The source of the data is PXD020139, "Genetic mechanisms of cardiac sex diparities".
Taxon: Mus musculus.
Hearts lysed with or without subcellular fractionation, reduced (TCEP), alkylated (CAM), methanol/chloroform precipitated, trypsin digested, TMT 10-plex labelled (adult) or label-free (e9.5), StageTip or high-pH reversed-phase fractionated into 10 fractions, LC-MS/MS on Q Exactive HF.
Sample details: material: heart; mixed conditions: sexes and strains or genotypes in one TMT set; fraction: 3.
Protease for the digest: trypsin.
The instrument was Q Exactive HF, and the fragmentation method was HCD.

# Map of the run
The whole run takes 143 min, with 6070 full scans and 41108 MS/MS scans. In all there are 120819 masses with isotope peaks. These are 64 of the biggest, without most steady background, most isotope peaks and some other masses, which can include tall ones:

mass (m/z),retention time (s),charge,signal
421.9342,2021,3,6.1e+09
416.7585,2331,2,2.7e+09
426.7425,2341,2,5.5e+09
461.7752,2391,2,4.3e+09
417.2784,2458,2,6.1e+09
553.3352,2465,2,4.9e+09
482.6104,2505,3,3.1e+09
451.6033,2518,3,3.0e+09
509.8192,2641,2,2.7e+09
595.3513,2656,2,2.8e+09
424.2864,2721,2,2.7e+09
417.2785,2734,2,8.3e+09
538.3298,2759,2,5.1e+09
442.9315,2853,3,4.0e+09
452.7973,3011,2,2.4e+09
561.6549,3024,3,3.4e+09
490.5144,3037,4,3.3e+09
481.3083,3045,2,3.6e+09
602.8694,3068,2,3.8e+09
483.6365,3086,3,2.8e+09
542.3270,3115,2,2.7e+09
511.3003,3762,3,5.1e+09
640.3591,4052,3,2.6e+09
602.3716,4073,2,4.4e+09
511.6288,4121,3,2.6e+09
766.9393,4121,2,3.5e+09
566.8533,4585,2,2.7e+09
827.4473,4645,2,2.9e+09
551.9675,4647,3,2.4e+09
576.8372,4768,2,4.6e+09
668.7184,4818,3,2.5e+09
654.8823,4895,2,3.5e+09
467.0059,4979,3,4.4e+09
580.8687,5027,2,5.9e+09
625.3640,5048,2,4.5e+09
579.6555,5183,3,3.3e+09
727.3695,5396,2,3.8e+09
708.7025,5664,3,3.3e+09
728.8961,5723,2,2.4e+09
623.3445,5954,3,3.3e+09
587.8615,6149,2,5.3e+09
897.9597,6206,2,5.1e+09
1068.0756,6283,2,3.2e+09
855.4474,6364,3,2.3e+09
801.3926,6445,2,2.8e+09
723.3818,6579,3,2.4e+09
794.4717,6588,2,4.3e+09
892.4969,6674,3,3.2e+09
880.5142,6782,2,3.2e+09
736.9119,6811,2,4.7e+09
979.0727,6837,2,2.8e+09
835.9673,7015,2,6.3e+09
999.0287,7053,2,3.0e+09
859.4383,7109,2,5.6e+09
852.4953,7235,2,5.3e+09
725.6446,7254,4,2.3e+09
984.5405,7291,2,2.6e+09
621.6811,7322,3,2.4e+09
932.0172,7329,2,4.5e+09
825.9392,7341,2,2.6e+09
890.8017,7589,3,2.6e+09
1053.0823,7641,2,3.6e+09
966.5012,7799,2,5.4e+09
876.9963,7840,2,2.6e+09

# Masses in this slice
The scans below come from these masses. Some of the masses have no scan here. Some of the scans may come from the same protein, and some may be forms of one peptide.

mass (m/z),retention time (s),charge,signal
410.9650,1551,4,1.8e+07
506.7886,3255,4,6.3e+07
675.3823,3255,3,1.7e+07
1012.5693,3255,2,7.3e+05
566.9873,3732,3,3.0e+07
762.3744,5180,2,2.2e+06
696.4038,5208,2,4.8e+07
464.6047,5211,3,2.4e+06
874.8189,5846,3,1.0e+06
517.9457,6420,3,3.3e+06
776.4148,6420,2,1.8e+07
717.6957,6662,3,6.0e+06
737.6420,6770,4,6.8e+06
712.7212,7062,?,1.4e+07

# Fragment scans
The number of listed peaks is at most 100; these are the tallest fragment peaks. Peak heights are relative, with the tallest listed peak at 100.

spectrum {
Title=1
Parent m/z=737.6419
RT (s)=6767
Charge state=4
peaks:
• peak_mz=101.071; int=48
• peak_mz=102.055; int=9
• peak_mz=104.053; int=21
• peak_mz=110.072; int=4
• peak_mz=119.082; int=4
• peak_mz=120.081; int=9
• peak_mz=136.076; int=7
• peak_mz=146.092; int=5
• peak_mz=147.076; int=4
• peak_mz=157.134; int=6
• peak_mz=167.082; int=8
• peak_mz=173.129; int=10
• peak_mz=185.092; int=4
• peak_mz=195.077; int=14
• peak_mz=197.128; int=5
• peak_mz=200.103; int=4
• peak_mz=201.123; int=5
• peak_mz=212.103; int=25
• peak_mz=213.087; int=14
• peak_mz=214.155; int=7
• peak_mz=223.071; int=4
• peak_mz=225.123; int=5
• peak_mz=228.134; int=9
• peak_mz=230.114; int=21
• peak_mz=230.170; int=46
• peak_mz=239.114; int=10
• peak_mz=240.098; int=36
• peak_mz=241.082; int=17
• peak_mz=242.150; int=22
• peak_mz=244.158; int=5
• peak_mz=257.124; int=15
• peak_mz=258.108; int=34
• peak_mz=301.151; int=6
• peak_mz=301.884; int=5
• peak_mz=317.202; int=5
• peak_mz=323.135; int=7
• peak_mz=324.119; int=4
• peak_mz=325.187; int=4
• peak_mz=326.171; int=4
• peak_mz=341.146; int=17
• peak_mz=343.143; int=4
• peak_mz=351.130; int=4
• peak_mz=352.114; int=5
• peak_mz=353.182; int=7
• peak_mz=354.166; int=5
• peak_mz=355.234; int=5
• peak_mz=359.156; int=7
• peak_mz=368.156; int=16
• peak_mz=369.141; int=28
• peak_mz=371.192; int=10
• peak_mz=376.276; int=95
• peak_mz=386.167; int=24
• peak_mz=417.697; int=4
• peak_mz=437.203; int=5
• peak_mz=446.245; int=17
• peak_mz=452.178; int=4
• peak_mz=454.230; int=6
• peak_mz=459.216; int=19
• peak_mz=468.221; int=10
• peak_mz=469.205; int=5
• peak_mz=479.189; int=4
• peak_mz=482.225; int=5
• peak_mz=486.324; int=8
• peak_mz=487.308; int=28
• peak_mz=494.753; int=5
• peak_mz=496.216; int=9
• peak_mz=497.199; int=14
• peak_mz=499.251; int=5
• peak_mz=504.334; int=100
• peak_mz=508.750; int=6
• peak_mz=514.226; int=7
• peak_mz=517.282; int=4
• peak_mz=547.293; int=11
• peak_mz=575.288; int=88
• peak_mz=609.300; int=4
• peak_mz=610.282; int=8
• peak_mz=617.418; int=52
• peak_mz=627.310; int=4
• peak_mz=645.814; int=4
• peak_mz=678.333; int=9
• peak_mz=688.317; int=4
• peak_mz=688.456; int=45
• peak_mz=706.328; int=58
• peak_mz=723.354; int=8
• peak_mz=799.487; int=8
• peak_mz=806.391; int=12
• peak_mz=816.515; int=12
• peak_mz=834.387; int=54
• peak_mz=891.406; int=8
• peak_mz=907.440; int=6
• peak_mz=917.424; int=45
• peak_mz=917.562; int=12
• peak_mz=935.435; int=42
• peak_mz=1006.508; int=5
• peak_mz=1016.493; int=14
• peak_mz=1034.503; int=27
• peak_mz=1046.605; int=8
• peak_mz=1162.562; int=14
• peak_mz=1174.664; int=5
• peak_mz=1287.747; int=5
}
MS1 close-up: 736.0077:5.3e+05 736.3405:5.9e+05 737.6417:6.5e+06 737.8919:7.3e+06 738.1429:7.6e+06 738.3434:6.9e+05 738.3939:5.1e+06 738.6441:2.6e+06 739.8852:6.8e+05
Top hit: (tmt)-SEEMQTVQQEQILQETQALQK(tmt) - 99%
From: Plectin (Plec, Q9QXS1)
Marked peaks: 504.33 [y2]; 376.28 [y1]; 575.29 [b3]; 706.33 [b4]; 834.39 [b5]; 617.42 [y3]; 101.07 [immonium Q]; 230.17 [tag ion]; 917.42 [b6-H2O]; 688.46 [y4]; 935.44 [b6]; 240.10 [int(QE-H2O)]; 258.11 [int(QE)]; 487.31 [y2-NH3]; 1034.50 [b7]; 212.10 [int(QT-H2O)]; 386.17 [int(QQE)]; 242.15 [int(QI)]; 104.05 [immonium M]; 230.11 [int(QT)]; 341.15 [int(QET-H2O)]; 446.25 [b2]; 368.16 [int(QQE-H2O)]; 257.12 [int(QQ)]; 1016.49 [b7-H2O]; 1162.56 [b8]; 917.56 [y6]; 816.52 [y5]; 806.39 [a5]; 547.29 [a3]; 371.19 [int(EQI)]; 173.13 [int(TV-CO)]; 102.06 [immonium E]; 678.33 [a4]; 228.13 [int(VQ)]; 1046.61 [y7]; 486.32 [y2-H2O]; 799.49 [y5-NH3]; 353.18 [int(EQI-H2O)]; 359.16 [int(QET)]; 214.16 [int(QI-CO)]; 514.23 [int(QQEQ)]; 301.15 [int(TQA)]; 907.44 [a6]; 1174.66 [y8]; 244.16 [y2-NH3++]; 201.12 [int(TV)]; 499.25 [int(QEQI)]; 1287.75 [y9]; 355.23 [int(QIL)]; 317.20 [b1]; 1006.51 [a7]; 688.32 [b4-H2O]; 200.10 [int(QA)]

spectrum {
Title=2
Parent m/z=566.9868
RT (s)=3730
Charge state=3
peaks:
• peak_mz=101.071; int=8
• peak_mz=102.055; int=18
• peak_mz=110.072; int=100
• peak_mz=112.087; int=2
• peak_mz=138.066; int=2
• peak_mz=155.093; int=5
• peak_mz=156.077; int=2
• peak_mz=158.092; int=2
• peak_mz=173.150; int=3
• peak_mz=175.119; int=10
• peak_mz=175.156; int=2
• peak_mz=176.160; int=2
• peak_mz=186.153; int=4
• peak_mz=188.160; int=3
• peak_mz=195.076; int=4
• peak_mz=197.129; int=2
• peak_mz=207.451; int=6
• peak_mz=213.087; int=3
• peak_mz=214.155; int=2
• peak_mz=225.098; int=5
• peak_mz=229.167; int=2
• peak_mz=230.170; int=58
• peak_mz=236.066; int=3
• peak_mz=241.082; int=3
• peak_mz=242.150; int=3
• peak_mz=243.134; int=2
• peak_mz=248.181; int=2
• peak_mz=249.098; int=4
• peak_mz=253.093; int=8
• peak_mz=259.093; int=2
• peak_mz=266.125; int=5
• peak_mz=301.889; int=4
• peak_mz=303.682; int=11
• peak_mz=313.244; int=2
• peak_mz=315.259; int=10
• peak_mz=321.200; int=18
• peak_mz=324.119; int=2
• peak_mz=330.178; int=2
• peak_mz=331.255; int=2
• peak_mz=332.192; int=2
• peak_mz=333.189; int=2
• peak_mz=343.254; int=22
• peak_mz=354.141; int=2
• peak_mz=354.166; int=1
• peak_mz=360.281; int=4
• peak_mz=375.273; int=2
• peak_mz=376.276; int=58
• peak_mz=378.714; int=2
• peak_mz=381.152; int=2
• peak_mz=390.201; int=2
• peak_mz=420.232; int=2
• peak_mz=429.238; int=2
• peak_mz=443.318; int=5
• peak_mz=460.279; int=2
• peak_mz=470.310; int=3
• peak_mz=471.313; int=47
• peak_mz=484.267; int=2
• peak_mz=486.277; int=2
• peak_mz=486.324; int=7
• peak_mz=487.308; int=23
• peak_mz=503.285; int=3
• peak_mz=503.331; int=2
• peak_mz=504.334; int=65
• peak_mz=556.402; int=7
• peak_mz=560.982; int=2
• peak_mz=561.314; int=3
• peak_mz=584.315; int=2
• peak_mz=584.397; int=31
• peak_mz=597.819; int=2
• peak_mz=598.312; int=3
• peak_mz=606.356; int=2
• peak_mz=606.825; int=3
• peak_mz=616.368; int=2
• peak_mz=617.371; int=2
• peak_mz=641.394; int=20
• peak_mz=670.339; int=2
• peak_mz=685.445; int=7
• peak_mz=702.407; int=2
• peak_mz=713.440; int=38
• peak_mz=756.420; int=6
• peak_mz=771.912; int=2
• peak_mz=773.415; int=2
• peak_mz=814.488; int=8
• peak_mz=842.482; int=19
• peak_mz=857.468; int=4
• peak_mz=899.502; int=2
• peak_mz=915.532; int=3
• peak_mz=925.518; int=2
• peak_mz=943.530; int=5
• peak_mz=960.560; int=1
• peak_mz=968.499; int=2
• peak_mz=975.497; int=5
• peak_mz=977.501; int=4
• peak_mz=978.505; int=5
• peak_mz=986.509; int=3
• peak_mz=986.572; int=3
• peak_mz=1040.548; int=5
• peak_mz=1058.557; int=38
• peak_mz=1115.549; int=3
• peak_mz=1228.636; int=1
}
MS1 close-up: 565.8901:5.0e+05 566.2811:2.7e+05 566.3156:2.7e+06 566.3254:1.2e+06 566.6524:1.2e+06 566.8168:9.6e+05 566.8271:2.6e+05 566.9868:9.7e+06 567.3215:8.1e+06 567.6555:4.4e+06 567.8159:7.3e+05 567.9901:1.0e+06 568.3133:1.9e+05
Top hit: (tmt)-LQLEETDHQK(tmt) - 99%
From: Plectin (Plec, Q9QXS1)
Marked peaks: 110.07 [immonium H]; 504.33 [y2]; 230.17 [tag ion]; 376.28 [y1]; 471.31 [b2]; 713.44 [b4]; 1058.56 [b7]; 584.40 [b3]; 487.31 [y2-NH3]; 343.25 [b1]; 641.39 [y3]; 842.48 [b5]; 102.06 [immonium E]; 321.20 [y3++]; 315.26 [a1]; 101.07 [immonium Q]; 814.49 [a5]; 253.09 [int(DH)]; 556.40 [a3]; 486.32 [y2-H2O]; 685.45 [a4]; 756.42 [y4]; 266.13 [int(HQ)]; 225.10 [int(DH-CO)]; 943.53 [b6]; 1040.55 [b7-H2O]; 443.32 [a2]; 857.47 [y5]; 598.31 [b8++]; 241.08 [int(EE-H2O)]; 915.53 [a6]; 561.31 [precursor-NH3+++]; 986.51 [y6]; 1115.55 [y7]; 242.15 [int(QL)]; 560.98 [precursor-H2O+++]; 259.09 [int(EE)]; 378.71 [y4++]; 214.16 [int(QL-CO)]; 243.13 [int(LE)]; 420.23 [y5-H2O++]; 925.52 [b6-H2O]; 670.34 [y9-NH3++]; 429.24 [y5++]; 354.14 [int(TDH)]; 968.50 [y6-H2O]; 381.15 [int(DHQ)]; 1228.64 [y8]

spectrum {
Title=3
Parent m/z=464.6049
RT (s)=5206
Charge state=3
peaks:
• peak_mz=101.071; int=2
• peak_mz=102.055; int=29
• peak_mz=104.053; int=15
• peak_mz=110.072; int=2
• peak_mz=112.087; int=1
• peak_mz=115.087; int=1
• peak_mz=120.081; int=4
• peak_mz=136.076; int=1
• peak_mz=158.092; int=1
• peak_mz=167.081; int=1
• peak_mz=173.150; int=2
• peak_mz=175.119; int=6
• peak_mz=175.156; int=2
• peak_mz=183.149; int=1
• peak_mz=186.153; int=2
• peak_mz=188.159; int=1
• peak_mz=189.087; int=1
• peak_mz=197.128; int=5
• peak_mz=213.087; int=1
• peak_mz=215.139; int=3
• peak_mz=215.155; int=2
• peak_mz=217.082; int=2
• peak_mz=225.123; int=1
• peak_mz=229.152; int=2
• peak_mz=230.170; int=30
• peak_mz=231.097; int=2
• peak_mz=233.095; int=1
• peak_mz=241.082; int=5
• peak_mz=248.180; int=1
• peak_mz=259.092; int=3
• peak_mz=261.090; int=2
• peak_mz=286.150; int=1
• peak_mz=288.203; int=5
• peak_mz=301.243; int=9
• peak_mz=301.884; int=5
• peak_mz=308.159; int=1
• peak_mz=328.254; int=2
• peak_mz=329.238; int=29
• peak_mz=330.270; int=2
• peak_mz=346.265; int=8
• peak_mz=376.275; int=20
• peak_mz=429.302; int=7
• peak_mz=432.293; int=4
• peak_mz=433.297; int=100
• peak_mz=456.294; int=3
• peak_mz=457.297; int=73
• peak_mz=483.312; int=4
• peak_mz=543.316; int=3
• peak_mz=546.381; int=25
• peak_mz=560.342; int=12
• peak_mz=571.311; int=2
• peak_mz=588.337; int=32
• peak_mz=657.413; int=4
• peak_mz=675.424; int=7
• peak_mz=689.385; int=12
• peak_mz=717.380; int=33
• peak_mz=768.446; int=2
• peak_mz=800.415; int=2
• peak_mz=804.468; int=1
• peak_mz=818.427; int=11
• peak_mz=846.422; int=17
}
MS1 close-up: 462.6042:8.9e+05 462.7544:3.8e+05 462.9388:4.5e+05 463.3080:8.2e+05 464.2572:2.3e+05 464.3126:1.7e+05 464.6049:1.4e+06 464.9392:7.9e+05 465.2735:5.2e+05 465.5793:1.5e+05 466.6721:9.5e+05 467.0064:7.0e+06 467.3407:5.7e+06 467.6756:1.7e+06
Top hit: (tmt)-VQMEELGK(tmt) - 99%
From: Plectin (Plec, Q9QXS1)
Marked peaks: 433.30 [y2]; 457.30 [b2]; 717.38 [b4]; 588.34 [b3]; 230.17 [tag ion]; 329.24 [b1]; 102.06 [immonium E]; 546.38 [y3]; 376.28 [y1]; 846.42 [b5]; 104.05 [immonium M]; 560.34 [a3]; 689.39 [a4]; 818.43 [a5]; 301.24 [a1]; 675.42 [y4]; 429.30 [a2]; 241.08 [int(EE-H2O)]; 657.41 [y4-H2O]; 259.09 [int(EE)]; 261.09 [int(ME)]; 101.07 [immonium Q]; 571.31 [b3-NH3]; 231.10 [int(EE-CO)]; 804.47 [y5]; 233.10 [int(ME-CO)]

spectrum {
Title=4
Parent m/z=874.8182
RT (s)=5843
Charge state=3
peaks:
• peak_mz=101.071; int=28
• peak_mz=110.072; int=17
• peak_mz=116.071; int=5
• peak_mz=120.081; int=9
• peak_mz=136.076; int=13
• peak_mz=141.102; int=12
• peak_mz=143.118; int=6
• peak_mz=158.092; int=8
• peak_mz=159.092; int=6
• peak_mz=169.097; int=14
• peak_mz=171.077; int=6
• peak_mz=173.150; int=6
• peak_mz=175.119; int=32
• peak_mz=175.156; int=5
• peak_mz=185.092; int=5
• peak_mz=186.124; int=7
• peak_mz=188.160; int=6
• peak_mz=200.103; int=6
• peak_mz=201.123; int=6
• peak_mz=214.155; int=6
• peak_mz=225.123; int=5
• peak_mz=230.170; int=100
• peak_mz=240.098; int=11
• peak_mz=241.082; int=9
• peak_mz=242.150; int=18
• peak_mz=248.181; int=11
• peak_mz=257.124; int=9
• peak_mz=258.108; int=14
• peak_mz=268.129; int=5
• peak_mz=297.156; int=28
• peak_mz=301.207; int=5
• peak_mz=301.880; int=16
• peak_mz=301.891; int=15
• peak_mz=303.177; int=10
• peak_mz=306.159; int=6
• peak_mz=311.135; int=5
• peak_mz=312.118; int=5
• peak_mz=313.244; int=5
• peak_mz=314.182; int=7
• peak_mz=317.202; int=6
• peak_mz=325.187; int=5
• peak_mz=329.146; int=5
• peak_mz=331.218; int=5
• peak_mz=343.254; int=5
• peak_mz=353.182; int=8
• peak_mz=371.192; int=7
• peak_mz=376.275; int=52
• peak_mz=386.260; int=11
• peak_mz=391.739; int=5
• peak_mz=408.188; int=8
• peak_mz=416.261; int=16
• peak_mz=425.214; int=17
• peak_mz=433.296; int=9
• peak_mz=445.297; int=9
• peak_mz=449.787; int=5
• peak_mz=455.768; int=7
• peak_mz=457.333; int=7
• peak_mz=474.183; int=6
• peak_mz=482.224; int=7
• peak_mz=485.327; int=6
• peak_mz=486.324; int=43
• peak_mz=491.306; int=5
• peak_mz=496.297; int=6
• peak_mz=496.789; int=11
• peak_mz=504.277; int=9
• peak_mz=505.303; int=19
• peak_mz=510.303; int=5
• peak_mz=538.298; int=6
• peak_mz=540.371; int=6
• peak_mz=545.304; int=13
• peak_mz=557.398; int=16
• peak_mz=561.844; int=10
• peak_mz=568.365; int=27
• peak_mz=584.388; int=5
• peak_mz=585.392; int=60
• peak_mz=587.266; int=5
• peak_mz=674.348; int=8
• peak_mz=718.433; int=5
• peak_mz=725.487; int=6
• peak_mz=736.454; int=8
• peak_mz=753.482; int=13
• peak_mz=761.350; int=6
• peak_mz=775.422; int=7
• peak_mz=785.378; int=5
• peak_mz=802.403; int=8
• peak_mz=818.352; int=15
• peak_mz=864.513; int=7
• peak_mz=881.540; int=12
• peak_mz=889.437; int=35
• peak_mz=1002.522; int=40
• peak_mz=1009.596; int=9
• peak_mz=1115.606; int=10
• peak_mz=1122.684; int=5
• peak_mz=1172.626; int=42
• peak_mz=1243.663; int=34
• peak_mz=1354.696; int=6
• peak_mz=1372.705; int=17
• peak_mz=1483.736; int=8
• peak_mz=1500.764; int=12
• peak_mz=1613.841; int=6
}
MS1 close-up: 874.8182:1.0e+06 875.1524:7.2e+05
Top hit: QK(tmt)VPAQQLQEAGILSQEELQR - 99%
From: Plectin (Plec, Q9QXS1)
Marked peaks: 230.17 [tag ion]; 585.39 [b3]; 486.32 [b2]; 1172.63 [y10]; 1002.52 [y8]; 889.44 [y7]; 1243.66 [y11]; 175.12 [y1]; 101.07 [a1]; 297.16 [int(PAQ)]; 568.37 [b3-NH3]; 505.30 [b7++]; 242.15 [int(QL)]; 1372.71 [y12]; 425.21 [int(PAQQ)]; 416.26 [y3]; 557.40 [a3]; 258.11 [int(QE)]; 169.10 [int(PA)]; 753.48 [b5]; 545.30 [y4]; 881.54 [b6]; 1500.76 [y13]; 141.10 [int(PA-CO)]; 496.79 [b7-NH3++]; 240.10 [int(QE-H2O)]; 561.84 [b8++]; 1115.61 [y9]; 303.18 [y2]; 257.12 [int(QQ)]; 1009.60 [b7]; 353.18 [int(LQE-H2O)]; 736.45 [b5-NH3]; 802.40 [y6]; 674.35 [y5]; 1483.74 [y13-NH3]; 158.09 [y1-NH3]; 457.33 [int(K(tmt)V)]; 371.19 [int(LQE)]; 864.51 [b6-NH3]; 474.18 [int(SQEE)]; 214.16 [int(QL-CO)]; 496.30 [b7-H2O++]; 1354.70 [y12-H2O]; 538.30 [int(PAQQL)]; 201.12 [int(LS)]; 725.49 [a5]; 1613.84 [y14]; 200.10 [int(AQ)]; 311.14 [int(QEA-H2O)]; 329.15 [int(QEA)]; 785.38 [y6-NH3]; 1122.68 [b8]

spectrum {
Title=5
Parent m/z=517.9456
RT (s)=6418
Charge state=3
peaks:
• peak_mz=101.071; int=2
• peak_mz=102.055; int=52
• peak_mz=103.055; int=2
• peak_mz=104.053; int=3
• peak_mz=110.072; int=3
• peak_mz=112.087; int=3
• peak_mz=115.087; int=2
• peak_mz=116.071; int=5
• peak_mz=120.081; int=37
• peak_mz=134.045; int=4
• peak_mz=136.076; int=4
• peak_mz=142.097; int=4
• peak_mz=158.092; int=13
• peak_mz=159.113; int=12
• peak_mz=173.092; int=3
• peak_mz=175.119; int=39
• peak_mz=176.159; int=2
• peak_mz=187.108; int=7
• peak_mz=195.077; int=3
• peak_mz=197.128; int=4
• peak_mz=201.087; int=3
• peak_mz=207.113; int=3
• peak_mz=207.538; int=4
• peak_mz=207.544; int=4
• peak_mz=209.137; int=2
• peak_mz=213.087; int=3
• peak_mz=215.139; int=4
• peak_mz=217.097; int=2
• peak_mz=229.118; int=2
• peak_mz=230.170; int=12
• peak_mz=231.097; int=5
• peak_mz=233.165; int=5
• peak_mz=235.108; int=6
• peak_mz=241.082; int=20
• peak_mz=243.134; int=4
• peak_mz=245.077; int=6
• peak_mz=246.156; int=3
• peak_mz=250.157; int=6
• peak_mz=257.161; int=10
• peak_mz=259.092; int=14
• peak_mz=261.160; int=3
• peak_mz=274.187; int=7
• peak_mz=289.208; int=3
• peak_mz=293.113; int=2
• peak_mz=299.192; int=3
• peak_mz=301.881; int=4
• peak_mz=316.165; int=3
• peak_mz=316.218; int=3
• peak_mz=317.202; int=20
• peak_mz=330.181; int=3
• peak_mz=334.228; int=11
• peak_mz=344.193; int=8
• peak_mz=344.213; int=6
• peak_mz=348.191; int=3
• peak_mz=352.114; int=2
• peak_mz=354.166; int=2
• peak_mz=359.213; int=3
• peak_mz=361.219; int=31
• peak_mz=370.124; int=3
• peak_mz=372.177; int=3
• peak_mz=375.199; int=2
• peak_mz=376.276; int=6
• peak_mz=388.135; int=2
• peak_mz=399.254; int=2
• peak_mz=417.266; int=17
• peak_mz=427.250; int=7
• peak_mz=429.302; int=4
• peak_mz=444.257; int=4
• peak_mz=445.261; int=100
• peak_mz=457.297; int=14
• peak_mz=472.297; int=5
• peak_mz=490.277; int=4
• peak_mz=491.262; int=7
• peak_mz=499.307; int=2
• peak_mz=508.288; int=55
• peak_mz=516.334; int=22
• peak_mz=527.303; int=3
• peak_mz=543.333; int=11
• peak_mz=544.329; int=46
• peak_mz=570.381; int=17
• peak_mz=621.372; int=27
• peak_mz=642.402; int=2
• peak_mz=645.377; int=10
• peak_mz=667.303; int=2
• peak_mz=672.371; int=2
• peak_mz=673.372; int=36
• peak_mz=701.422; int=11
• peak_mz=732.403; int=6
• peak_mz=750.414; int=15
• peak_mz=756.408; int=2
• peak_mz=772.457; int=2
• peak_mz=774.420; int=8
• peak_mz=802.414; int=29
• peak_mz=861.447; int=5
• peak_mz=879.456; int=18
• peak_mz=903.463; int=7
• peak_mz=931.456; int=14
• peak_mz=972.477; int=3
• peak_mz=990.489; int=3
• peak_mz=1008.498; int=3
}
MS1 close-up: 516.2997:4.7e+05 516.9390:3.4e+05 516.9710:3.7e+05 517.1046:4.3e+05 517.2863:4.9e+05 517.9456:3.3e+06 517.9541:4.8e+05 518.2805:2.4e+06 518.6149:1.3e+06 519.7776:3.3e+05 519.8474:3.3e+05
Top hit: (tmt)-SQVEEELFSVR - 99%
From: Plectin (Plec, Q9QXS1)
Marked peaks: 445.26 [b2]; 508.29 [y4]; 102.06 [immonium E]; 544.33 [b3]; 175.12 [y1]; 120.08 [immonium F]; 673.37 [b4]; 361.22 [y3]; 802.41 [b5]; 621.37 [y5]; 516.33 [a3]; 241.08 [int(EE-H2O)]; 317.20 [b1]; 879.46 [y7]; 417.27 [a2]; 750.41 [y6]; 931.46 [b6]; 259.09 [int(EE)]; 158.09 [y1-NH3]; 230.17 [tag ion]; 159.11 [int(SV-CO)]; 257.16 [y2-NH3]; 645.38 [a4]; 344.19 [y3-NH3]; 774.42 [a5]; 491.26 [y4-NH3]; 187.11 [int(SV)]; 903.46 [a6]; 274.19 [y2]; 427.25 [b2-H2O]; 235.11 [int(FS)]; 732.40 [y6-H2O]; 233.17 [int(LF-CO)]; 861.45 [y7-H2O]; 231.10 [int(EE-CO)]; 490.28 [y4-H2O]; 215.14 [int(EL-CO)]; 243.13 [int(EL)]; 289.21 [a1]; 1008.50 [y8]; 207.11 [int(FS-CO)]; 990.49 [y8-H2O]; 348.19 [int(LFS)]; 527.30 [b3-NH3]; 372.18 [int(EEL)]; 261.16 [int(LF)]; 112.09 [immonium R-NH3]; 330.18 [int(LFS-H2O)]; 370.12 [int(EEE-H2O)]; 101.07 [immonium Q]; 354.17 [int(EEL-H2O)]; 229.12 [int(VE)]; 217.10 [int(FS-H2O)]; 388.14 [int(EEE)]

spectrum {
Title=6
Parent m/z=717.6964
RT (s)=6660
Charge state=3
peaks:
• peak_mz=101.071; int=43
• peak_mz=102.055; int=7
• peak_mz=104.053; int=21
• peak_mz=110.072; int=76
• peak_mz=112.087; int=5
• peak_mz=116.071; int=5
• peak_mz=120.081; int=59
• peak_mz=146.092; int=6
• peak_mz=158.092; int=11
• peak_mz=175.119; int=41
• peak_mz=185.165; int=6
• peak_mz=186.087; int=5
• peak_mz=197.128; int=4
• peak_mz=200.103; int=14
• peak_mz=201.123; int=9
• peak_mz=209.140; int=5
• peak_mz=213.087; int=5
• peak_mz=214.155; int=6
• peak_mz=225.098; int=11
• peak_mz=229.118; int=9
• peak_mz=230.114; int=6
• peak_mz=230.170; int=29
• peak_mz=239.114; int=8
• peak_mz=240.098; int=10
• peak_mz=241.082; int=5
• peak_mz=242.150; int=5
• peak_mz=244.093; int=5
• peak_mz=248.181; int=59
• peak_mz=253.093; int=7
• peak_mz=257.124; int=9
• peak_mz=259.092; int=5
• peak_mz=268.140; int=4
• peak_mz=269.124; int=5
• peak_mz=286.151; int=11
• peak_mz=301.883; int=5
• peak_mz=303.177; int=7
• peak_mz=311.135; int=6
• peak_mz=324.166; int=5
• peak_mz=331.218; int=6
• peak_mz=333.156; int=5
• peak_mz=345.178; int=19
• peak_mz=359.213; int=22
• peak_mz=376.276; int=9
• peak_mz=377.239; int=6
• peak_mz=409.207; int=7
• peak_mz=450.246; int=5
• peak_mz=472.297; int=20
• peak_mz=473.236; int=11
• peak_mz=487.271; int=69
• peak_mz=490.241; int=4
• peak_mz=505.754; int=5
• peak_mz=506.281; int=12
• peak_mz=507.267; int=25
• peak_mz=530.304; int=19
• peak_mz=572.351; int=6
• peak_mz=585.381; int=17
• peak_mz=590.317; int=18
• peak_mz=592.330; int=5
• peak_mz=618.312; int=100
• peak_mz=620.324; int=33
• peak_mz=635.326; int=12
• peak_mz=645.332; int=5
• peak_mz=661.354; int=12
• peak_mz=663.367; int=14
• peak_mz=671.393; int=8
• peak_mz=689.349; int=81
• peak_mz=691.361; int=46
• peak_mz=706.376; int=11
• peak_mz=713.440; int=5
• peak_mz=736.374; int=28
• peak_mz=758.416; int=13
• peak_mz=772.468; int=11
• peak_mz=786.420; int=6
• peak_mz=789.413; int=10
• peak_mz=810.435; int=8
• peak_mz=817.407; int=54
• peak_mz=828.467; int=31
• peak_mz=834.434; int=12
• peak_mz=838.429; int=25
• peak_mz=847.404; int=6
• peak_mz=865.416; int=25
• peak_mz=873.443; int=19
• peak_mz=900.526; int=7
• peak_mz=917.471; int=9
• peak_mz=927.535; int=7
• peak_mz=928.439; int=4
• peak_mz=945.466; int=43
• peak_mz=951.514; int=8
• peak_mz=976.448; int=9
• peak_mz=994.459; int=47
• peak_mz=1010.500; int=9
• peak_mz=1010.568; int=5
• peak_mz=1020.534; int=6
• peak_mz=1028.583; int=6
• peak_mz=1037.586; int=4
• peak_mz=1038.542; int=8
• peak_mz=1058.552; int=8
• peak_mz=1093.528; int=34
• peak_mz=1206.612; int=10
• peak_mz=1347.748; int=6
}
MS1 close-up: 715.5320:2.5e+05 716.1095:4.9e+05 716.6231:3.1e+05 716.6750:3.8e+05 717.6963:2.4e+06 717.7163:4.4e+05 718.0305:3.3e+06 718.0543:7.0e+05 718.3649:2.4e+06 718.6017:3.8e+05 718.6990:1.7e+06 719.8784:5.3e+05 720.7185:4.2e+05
Top hit: (tmt)-EQMAQQLVEETQGFQR - 99%
From: Plectin (Plec, Q9QXS1)
Marked peaks: 618.31 [b3]; 689.35 [b4]; 487.27 [b2]; 120.08 [immonium F]; 817.41 [b5]; 994.46 [y8]; 945.47 [b6]; 101.07 [immonium Q]; 175.12 [y1]; 1093.53 [y9]; 230.17 [tag ion]; 736.37 [y6]; 507.27 [y4]; 865.42 [y7]; 359.21 [b1]; 104.05 [immonium M]; 590.32 [a3]; 200.10 [int(AQ)]; 635.33 [y5]; 661.35 [a4]; 286.15 [y2-NH3]; 158.09 [y1-NH3]; 1206.61 [y10]; 789.41 [a5]; 229.12 [int(VE)]; 976.45 [y8-H2O]; 257.12 [int(QQ)]; 201.12 [int(VE-CO)]; 917.47 [a6]; 1058.55 [b7]; 303.18 [y2]; 102.06 [immonium E]; 331.22 [a1]; 847.40 [y7-H2O]; 230.11 [int(TQ)]; 214.16 [int(QL-CO)]; 259.09 [int(EE)]; 241.08 [int(EE-H2O)]; 112.09 [immonium R-NH3]; 333.16 [int(QGF)]; 242.15 [int(QL)]; 450.25 [y3]; 186.09 [int(QG)]; 490.24 [y4-NH3]; 928.44 [b6-NH3]

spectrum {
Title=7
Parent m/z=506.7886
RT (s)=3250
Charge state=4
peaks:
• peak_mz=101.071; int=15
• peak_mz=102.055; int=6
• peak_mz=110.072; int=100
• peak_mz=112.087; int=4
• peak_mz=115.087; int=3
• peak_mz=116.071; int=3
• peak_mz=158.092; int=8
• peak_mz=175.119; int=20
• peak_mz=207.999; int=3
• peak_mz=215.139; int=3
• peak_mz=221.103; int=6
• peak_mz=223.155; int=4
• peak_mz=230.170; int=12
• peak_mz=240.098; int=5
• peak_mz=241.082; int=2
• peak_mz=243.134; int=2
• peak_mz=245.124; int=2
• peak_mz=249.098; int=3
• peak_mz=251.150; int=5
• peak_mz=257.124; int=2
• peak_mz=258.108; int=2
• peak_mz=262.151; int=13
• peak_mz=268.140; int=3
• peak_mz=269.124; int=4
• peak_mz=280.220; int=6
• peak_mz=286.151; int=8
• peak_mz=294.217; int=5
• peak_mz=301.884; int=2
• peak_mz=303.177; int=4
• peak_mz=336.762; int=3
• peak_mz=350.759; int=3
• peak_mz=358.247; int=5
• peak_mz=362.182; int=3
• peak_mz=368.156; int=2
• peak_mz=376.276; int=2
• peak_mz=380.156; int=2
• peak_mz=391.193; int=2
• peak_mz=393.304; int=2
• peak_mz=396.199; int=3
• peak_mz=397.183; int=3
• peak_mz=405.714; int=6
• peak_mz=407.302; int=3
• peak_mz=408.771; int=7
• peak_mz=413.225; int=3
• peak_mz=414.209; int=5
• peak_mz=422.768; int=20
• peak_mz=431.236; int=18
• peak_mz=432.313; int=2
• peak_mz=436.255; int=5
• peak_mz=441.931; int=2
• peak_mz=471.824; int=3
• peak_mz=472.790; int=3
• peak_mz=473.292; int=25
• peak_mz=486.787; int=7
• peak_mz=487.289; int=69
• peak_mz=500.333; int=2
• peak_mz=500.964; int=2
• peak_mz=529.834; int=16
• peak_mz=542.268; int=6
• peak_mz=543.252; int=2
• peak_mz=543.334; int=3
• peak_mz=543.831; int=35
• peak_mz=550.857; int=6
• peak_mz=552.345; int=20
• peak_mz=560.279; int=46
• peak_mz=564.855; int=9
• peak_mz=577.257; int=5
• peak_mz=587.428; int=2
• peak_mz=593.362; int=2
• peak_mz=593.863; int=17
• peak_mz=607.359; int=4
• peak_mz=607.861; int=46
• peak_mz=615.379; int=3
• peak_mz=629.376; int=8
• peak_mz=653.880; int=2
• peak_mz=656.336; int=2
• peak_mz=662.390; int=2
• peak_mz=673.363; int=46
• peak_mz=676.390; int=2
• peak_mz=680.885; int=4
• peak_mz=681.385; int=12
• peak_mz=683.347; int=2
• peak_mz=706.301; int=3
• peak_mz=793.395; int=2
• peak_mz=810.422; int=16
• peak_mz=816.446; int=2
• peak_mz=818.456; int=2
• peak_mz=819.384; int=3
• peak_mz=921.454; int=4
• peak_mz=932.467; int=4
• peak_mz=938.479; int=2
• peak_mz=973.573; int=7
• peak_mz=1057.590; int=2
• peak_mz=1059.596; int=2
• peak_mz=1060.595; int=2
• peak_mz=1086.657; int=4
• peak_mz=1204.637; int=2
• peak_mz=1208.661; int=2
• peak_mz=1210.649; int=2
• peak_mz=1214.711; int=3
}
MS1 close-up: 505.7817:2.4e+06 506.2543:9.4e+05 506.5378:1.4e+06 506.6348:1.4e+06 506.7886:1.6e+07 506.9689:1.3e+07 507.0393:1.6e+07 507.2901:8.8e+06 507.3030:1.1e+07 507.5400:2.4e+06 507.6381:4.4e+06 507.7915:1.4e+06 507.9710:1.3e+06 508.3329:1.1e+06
Top hit: (tmt)-K(tmt)QEELQHLEQQR - 99%
From: Plectin (Plec, Q9QXS1)
Marked peaks: 110.07 [immonium H]; 487.29 [b4++]; 560.28 [y4]; 673.36 [y5]; 607.86 [b6++]; 543.83 [b5++]; 175.12 [y1]; 422.77 [b3++]; 431.24 [y3]; 810.42 [y6]; 101.07 [immonium Q]; 230.17 [tag ion]; 158.09 [y1-NH3]; 286.15 [y2-NH3]; 973.57 [b4]; 102.06 [immonium E]; 405.71 [y6++]; 542.27 [y4-H2O]; 358.25 [b2++]; 294.22 [b1++]; 240.10 [int(QE-H2O)]; 414.21 [y3-NH3]; 251.15 [int(HL)]; 112.09 [immonium R-NH3]; 223.16 [int(HL-CO)]; 303.18 [y2]; 1086.66 [b5]; 921.45 [y7-NH3]; 1214.71 [b6]; 413.23 [y3-H2O]; 215.14 [int(EL-CO)]; 258.11 [int(QE)]; 938.48 [y7]; 587.43 [b1]; 793.40 [y6-NH3]; 676.39 [b7++]; 656.34 [y5-NH3]; 543.25 [y4-NH3]; 243.13 [int(EL)]; 257.12 [int(QQ)]
Probably co-isolated: (tmt)-K(tmt)LLEGEESR, charge 3, m/z 506.97; its peaks: 262.15 [y2]; 391.19 [y3]; 577.26 [y5]; 706.30 [y6]; 819.38 [y7]; 932.47 [y8]

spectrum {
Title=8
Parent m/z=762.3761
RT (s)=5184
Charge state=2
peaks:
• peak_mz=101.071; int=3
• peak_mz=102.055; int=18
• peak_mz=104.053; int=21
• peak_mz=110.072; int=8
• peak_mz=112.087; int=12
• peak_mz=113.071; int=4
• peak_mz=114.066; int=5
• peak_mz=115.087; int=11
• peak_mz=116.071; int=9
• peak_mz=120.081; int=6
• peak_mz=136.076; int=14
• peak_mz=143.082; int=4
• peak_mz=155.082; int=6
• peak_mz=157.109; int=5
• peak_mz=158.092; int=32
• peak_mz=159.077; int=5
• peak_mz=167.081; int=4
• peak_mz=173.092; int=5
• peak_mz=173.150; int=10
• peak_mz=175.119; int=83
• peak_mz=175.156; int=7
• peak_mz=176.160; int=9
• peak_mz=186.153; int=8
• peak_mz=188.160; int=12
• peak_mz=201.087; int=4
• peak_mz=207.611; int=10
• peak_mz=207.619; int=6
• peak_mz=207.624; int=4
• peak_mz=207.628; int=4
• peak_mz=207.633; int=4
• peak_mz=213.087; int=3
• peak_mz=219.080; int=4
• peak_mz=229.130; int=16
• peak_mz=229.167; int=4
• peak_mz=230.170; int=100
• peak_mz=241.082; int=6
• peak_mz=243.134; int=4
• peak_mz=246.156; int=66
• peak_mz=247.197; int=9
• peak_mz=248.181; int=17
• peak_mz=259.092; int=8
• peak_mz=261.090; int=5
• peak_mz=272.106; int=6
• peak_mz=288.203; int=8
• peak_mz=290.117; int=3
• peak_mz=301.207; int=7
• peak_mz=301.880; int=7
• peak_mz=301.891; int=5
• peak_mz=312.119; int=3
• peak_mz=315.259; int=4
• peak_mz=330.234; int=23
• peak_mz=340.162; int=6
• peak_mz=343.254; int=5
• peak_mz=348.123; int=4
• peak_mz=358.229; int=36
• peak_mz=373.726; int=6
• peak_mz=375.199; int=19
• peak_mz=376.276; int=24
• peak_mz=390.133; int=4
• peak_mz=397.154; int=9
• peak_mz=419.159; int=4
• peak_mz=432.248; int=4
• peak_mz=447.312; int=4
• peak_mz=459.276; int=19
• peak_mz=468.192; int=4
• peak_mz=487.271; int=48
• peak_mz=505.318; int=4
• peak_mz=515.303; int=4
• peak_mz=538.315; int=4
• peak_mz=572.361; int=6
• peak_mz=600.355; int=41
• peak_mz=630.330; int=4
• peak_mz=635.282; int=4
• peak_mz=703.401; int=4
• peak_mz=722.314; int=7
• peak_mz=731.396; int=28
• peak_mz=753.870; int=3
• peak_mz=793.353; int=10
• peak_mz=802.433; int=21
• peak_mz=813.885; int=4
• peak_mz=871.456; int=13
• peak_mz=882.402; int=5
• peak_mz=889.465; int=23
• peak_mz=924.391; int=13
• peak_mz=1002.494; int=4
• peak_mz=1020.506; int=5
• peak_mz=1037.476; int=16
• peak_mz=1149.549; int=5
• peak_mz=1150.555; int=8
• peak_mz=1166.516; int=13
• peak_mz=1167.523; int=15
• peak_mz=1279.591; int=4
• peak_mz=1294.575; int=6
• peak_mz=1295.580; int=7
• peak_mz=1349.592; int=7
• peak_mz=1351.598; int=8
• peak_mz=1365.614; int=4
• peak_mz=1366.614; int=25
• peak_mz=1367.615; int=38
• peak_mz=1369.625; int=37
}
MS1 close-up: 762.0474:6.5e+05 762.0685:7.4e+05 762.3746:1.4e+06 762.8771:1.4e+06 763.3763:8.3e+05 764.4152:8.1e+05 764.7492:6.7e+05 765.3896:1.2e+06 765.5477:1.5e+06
Top hit: (tmt)-QELMASMEEAR - 99%
From: Plectin (Plec, Q9QXS1)
Marked peaks: 230.17 [tag ion]; 175.12 [y1]; 246.16 [y2]; 487.27 [b2]; 600.36 [b3]; 358.23 [b1]; 158.09 [y1-NH3]; 731.40 [b4]; 889.47 [b6]; 330.23 [a1]; 104.05 [immonium M]; 802.43 [b5]; 459.28 [a2]; 375.20 [y3]; 102.06 [immonium E]; 229.13 [y2-NH3]; 1037.48 [y9]; 1167.52 [y10 13C]; 924.39 [y8]; 1166.52 [y10]; 871.46 [b6-H2O]; 112.09 [immonium R-NH3]; 793.35 [y7]; 259.09 [int(EE)]; 722.31 [y6]; 272.11 [int(MAS-H2O)]; 572.36 [a3]; 241.08 [int(EE-H2O)]; 261.09 [int(ME)]; 173.09 [int(EA-CO)]; 1020.51 [b7]; 157.11 [y1-H2O]; 1149.55 [b8]; 159.08 [int(AS)]; 1002.49 [b7-H2O]; 201.09 [int(EA)]; 219.08 [int(SM)]; 703.40 [a4]; 243.13 [int(EL)]; 390.13 [int(MEE)]; 635.28 [y5]; 419.16 [int(ASME)]; 348.12 [int(SME)]; 290.12 [int(MAS)]; 101.07 [immonium Q]

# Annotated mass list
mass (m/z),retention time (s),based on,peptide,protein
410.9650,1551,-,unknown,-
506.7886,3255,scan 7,(tmt)-K(tmt)QEELQHLEQQR,Plec
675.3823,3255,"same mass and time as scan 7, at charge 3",(tmt)-K(tmt)QEELQHLEQQR,Plec
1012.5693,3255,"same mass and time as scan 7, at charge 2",(tmt)-K(tmt)QEELQHLEQQR,Plec
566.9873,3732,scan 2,(tmt)-LQLEETDHQK(tmt),Plec
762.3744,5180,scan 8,(tmt)-QELMASMEEAR,Plec
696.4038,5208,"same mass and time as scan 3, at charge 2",(tmt)-VQMEELGK(tmt),Plec
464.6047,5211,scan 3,(tmt)-VQMEELGK(tmt),Plec
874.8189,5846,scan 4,QK(tmt)VPAQQLQEAGILSQEELQR,Plec
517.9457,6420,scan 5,(tmt)-SQVEEELFSVR,Plec
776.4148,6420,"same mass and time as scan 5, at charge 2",(tmt)-SQVEEELFSVR,Plec
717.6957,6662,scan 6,(tmt)-EQMAQQLVEETQGFQR,Plec
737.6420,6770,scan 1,(tmt)-SEEMQTVQQEQILQETQALQK(tmt),Plec
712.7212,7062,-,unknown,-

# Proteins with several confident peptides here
- Scans 1, 2, 3, 4, 5, 6, 7 and 8: 8 peptides of Plectin (Plec, Q9QXS1). These scans cover residues 2338-2347, 2369-2387, 2496-2511, 2618-2638, 2691-2701, 2714-2725 and 2795-2815 of its 4691 residues.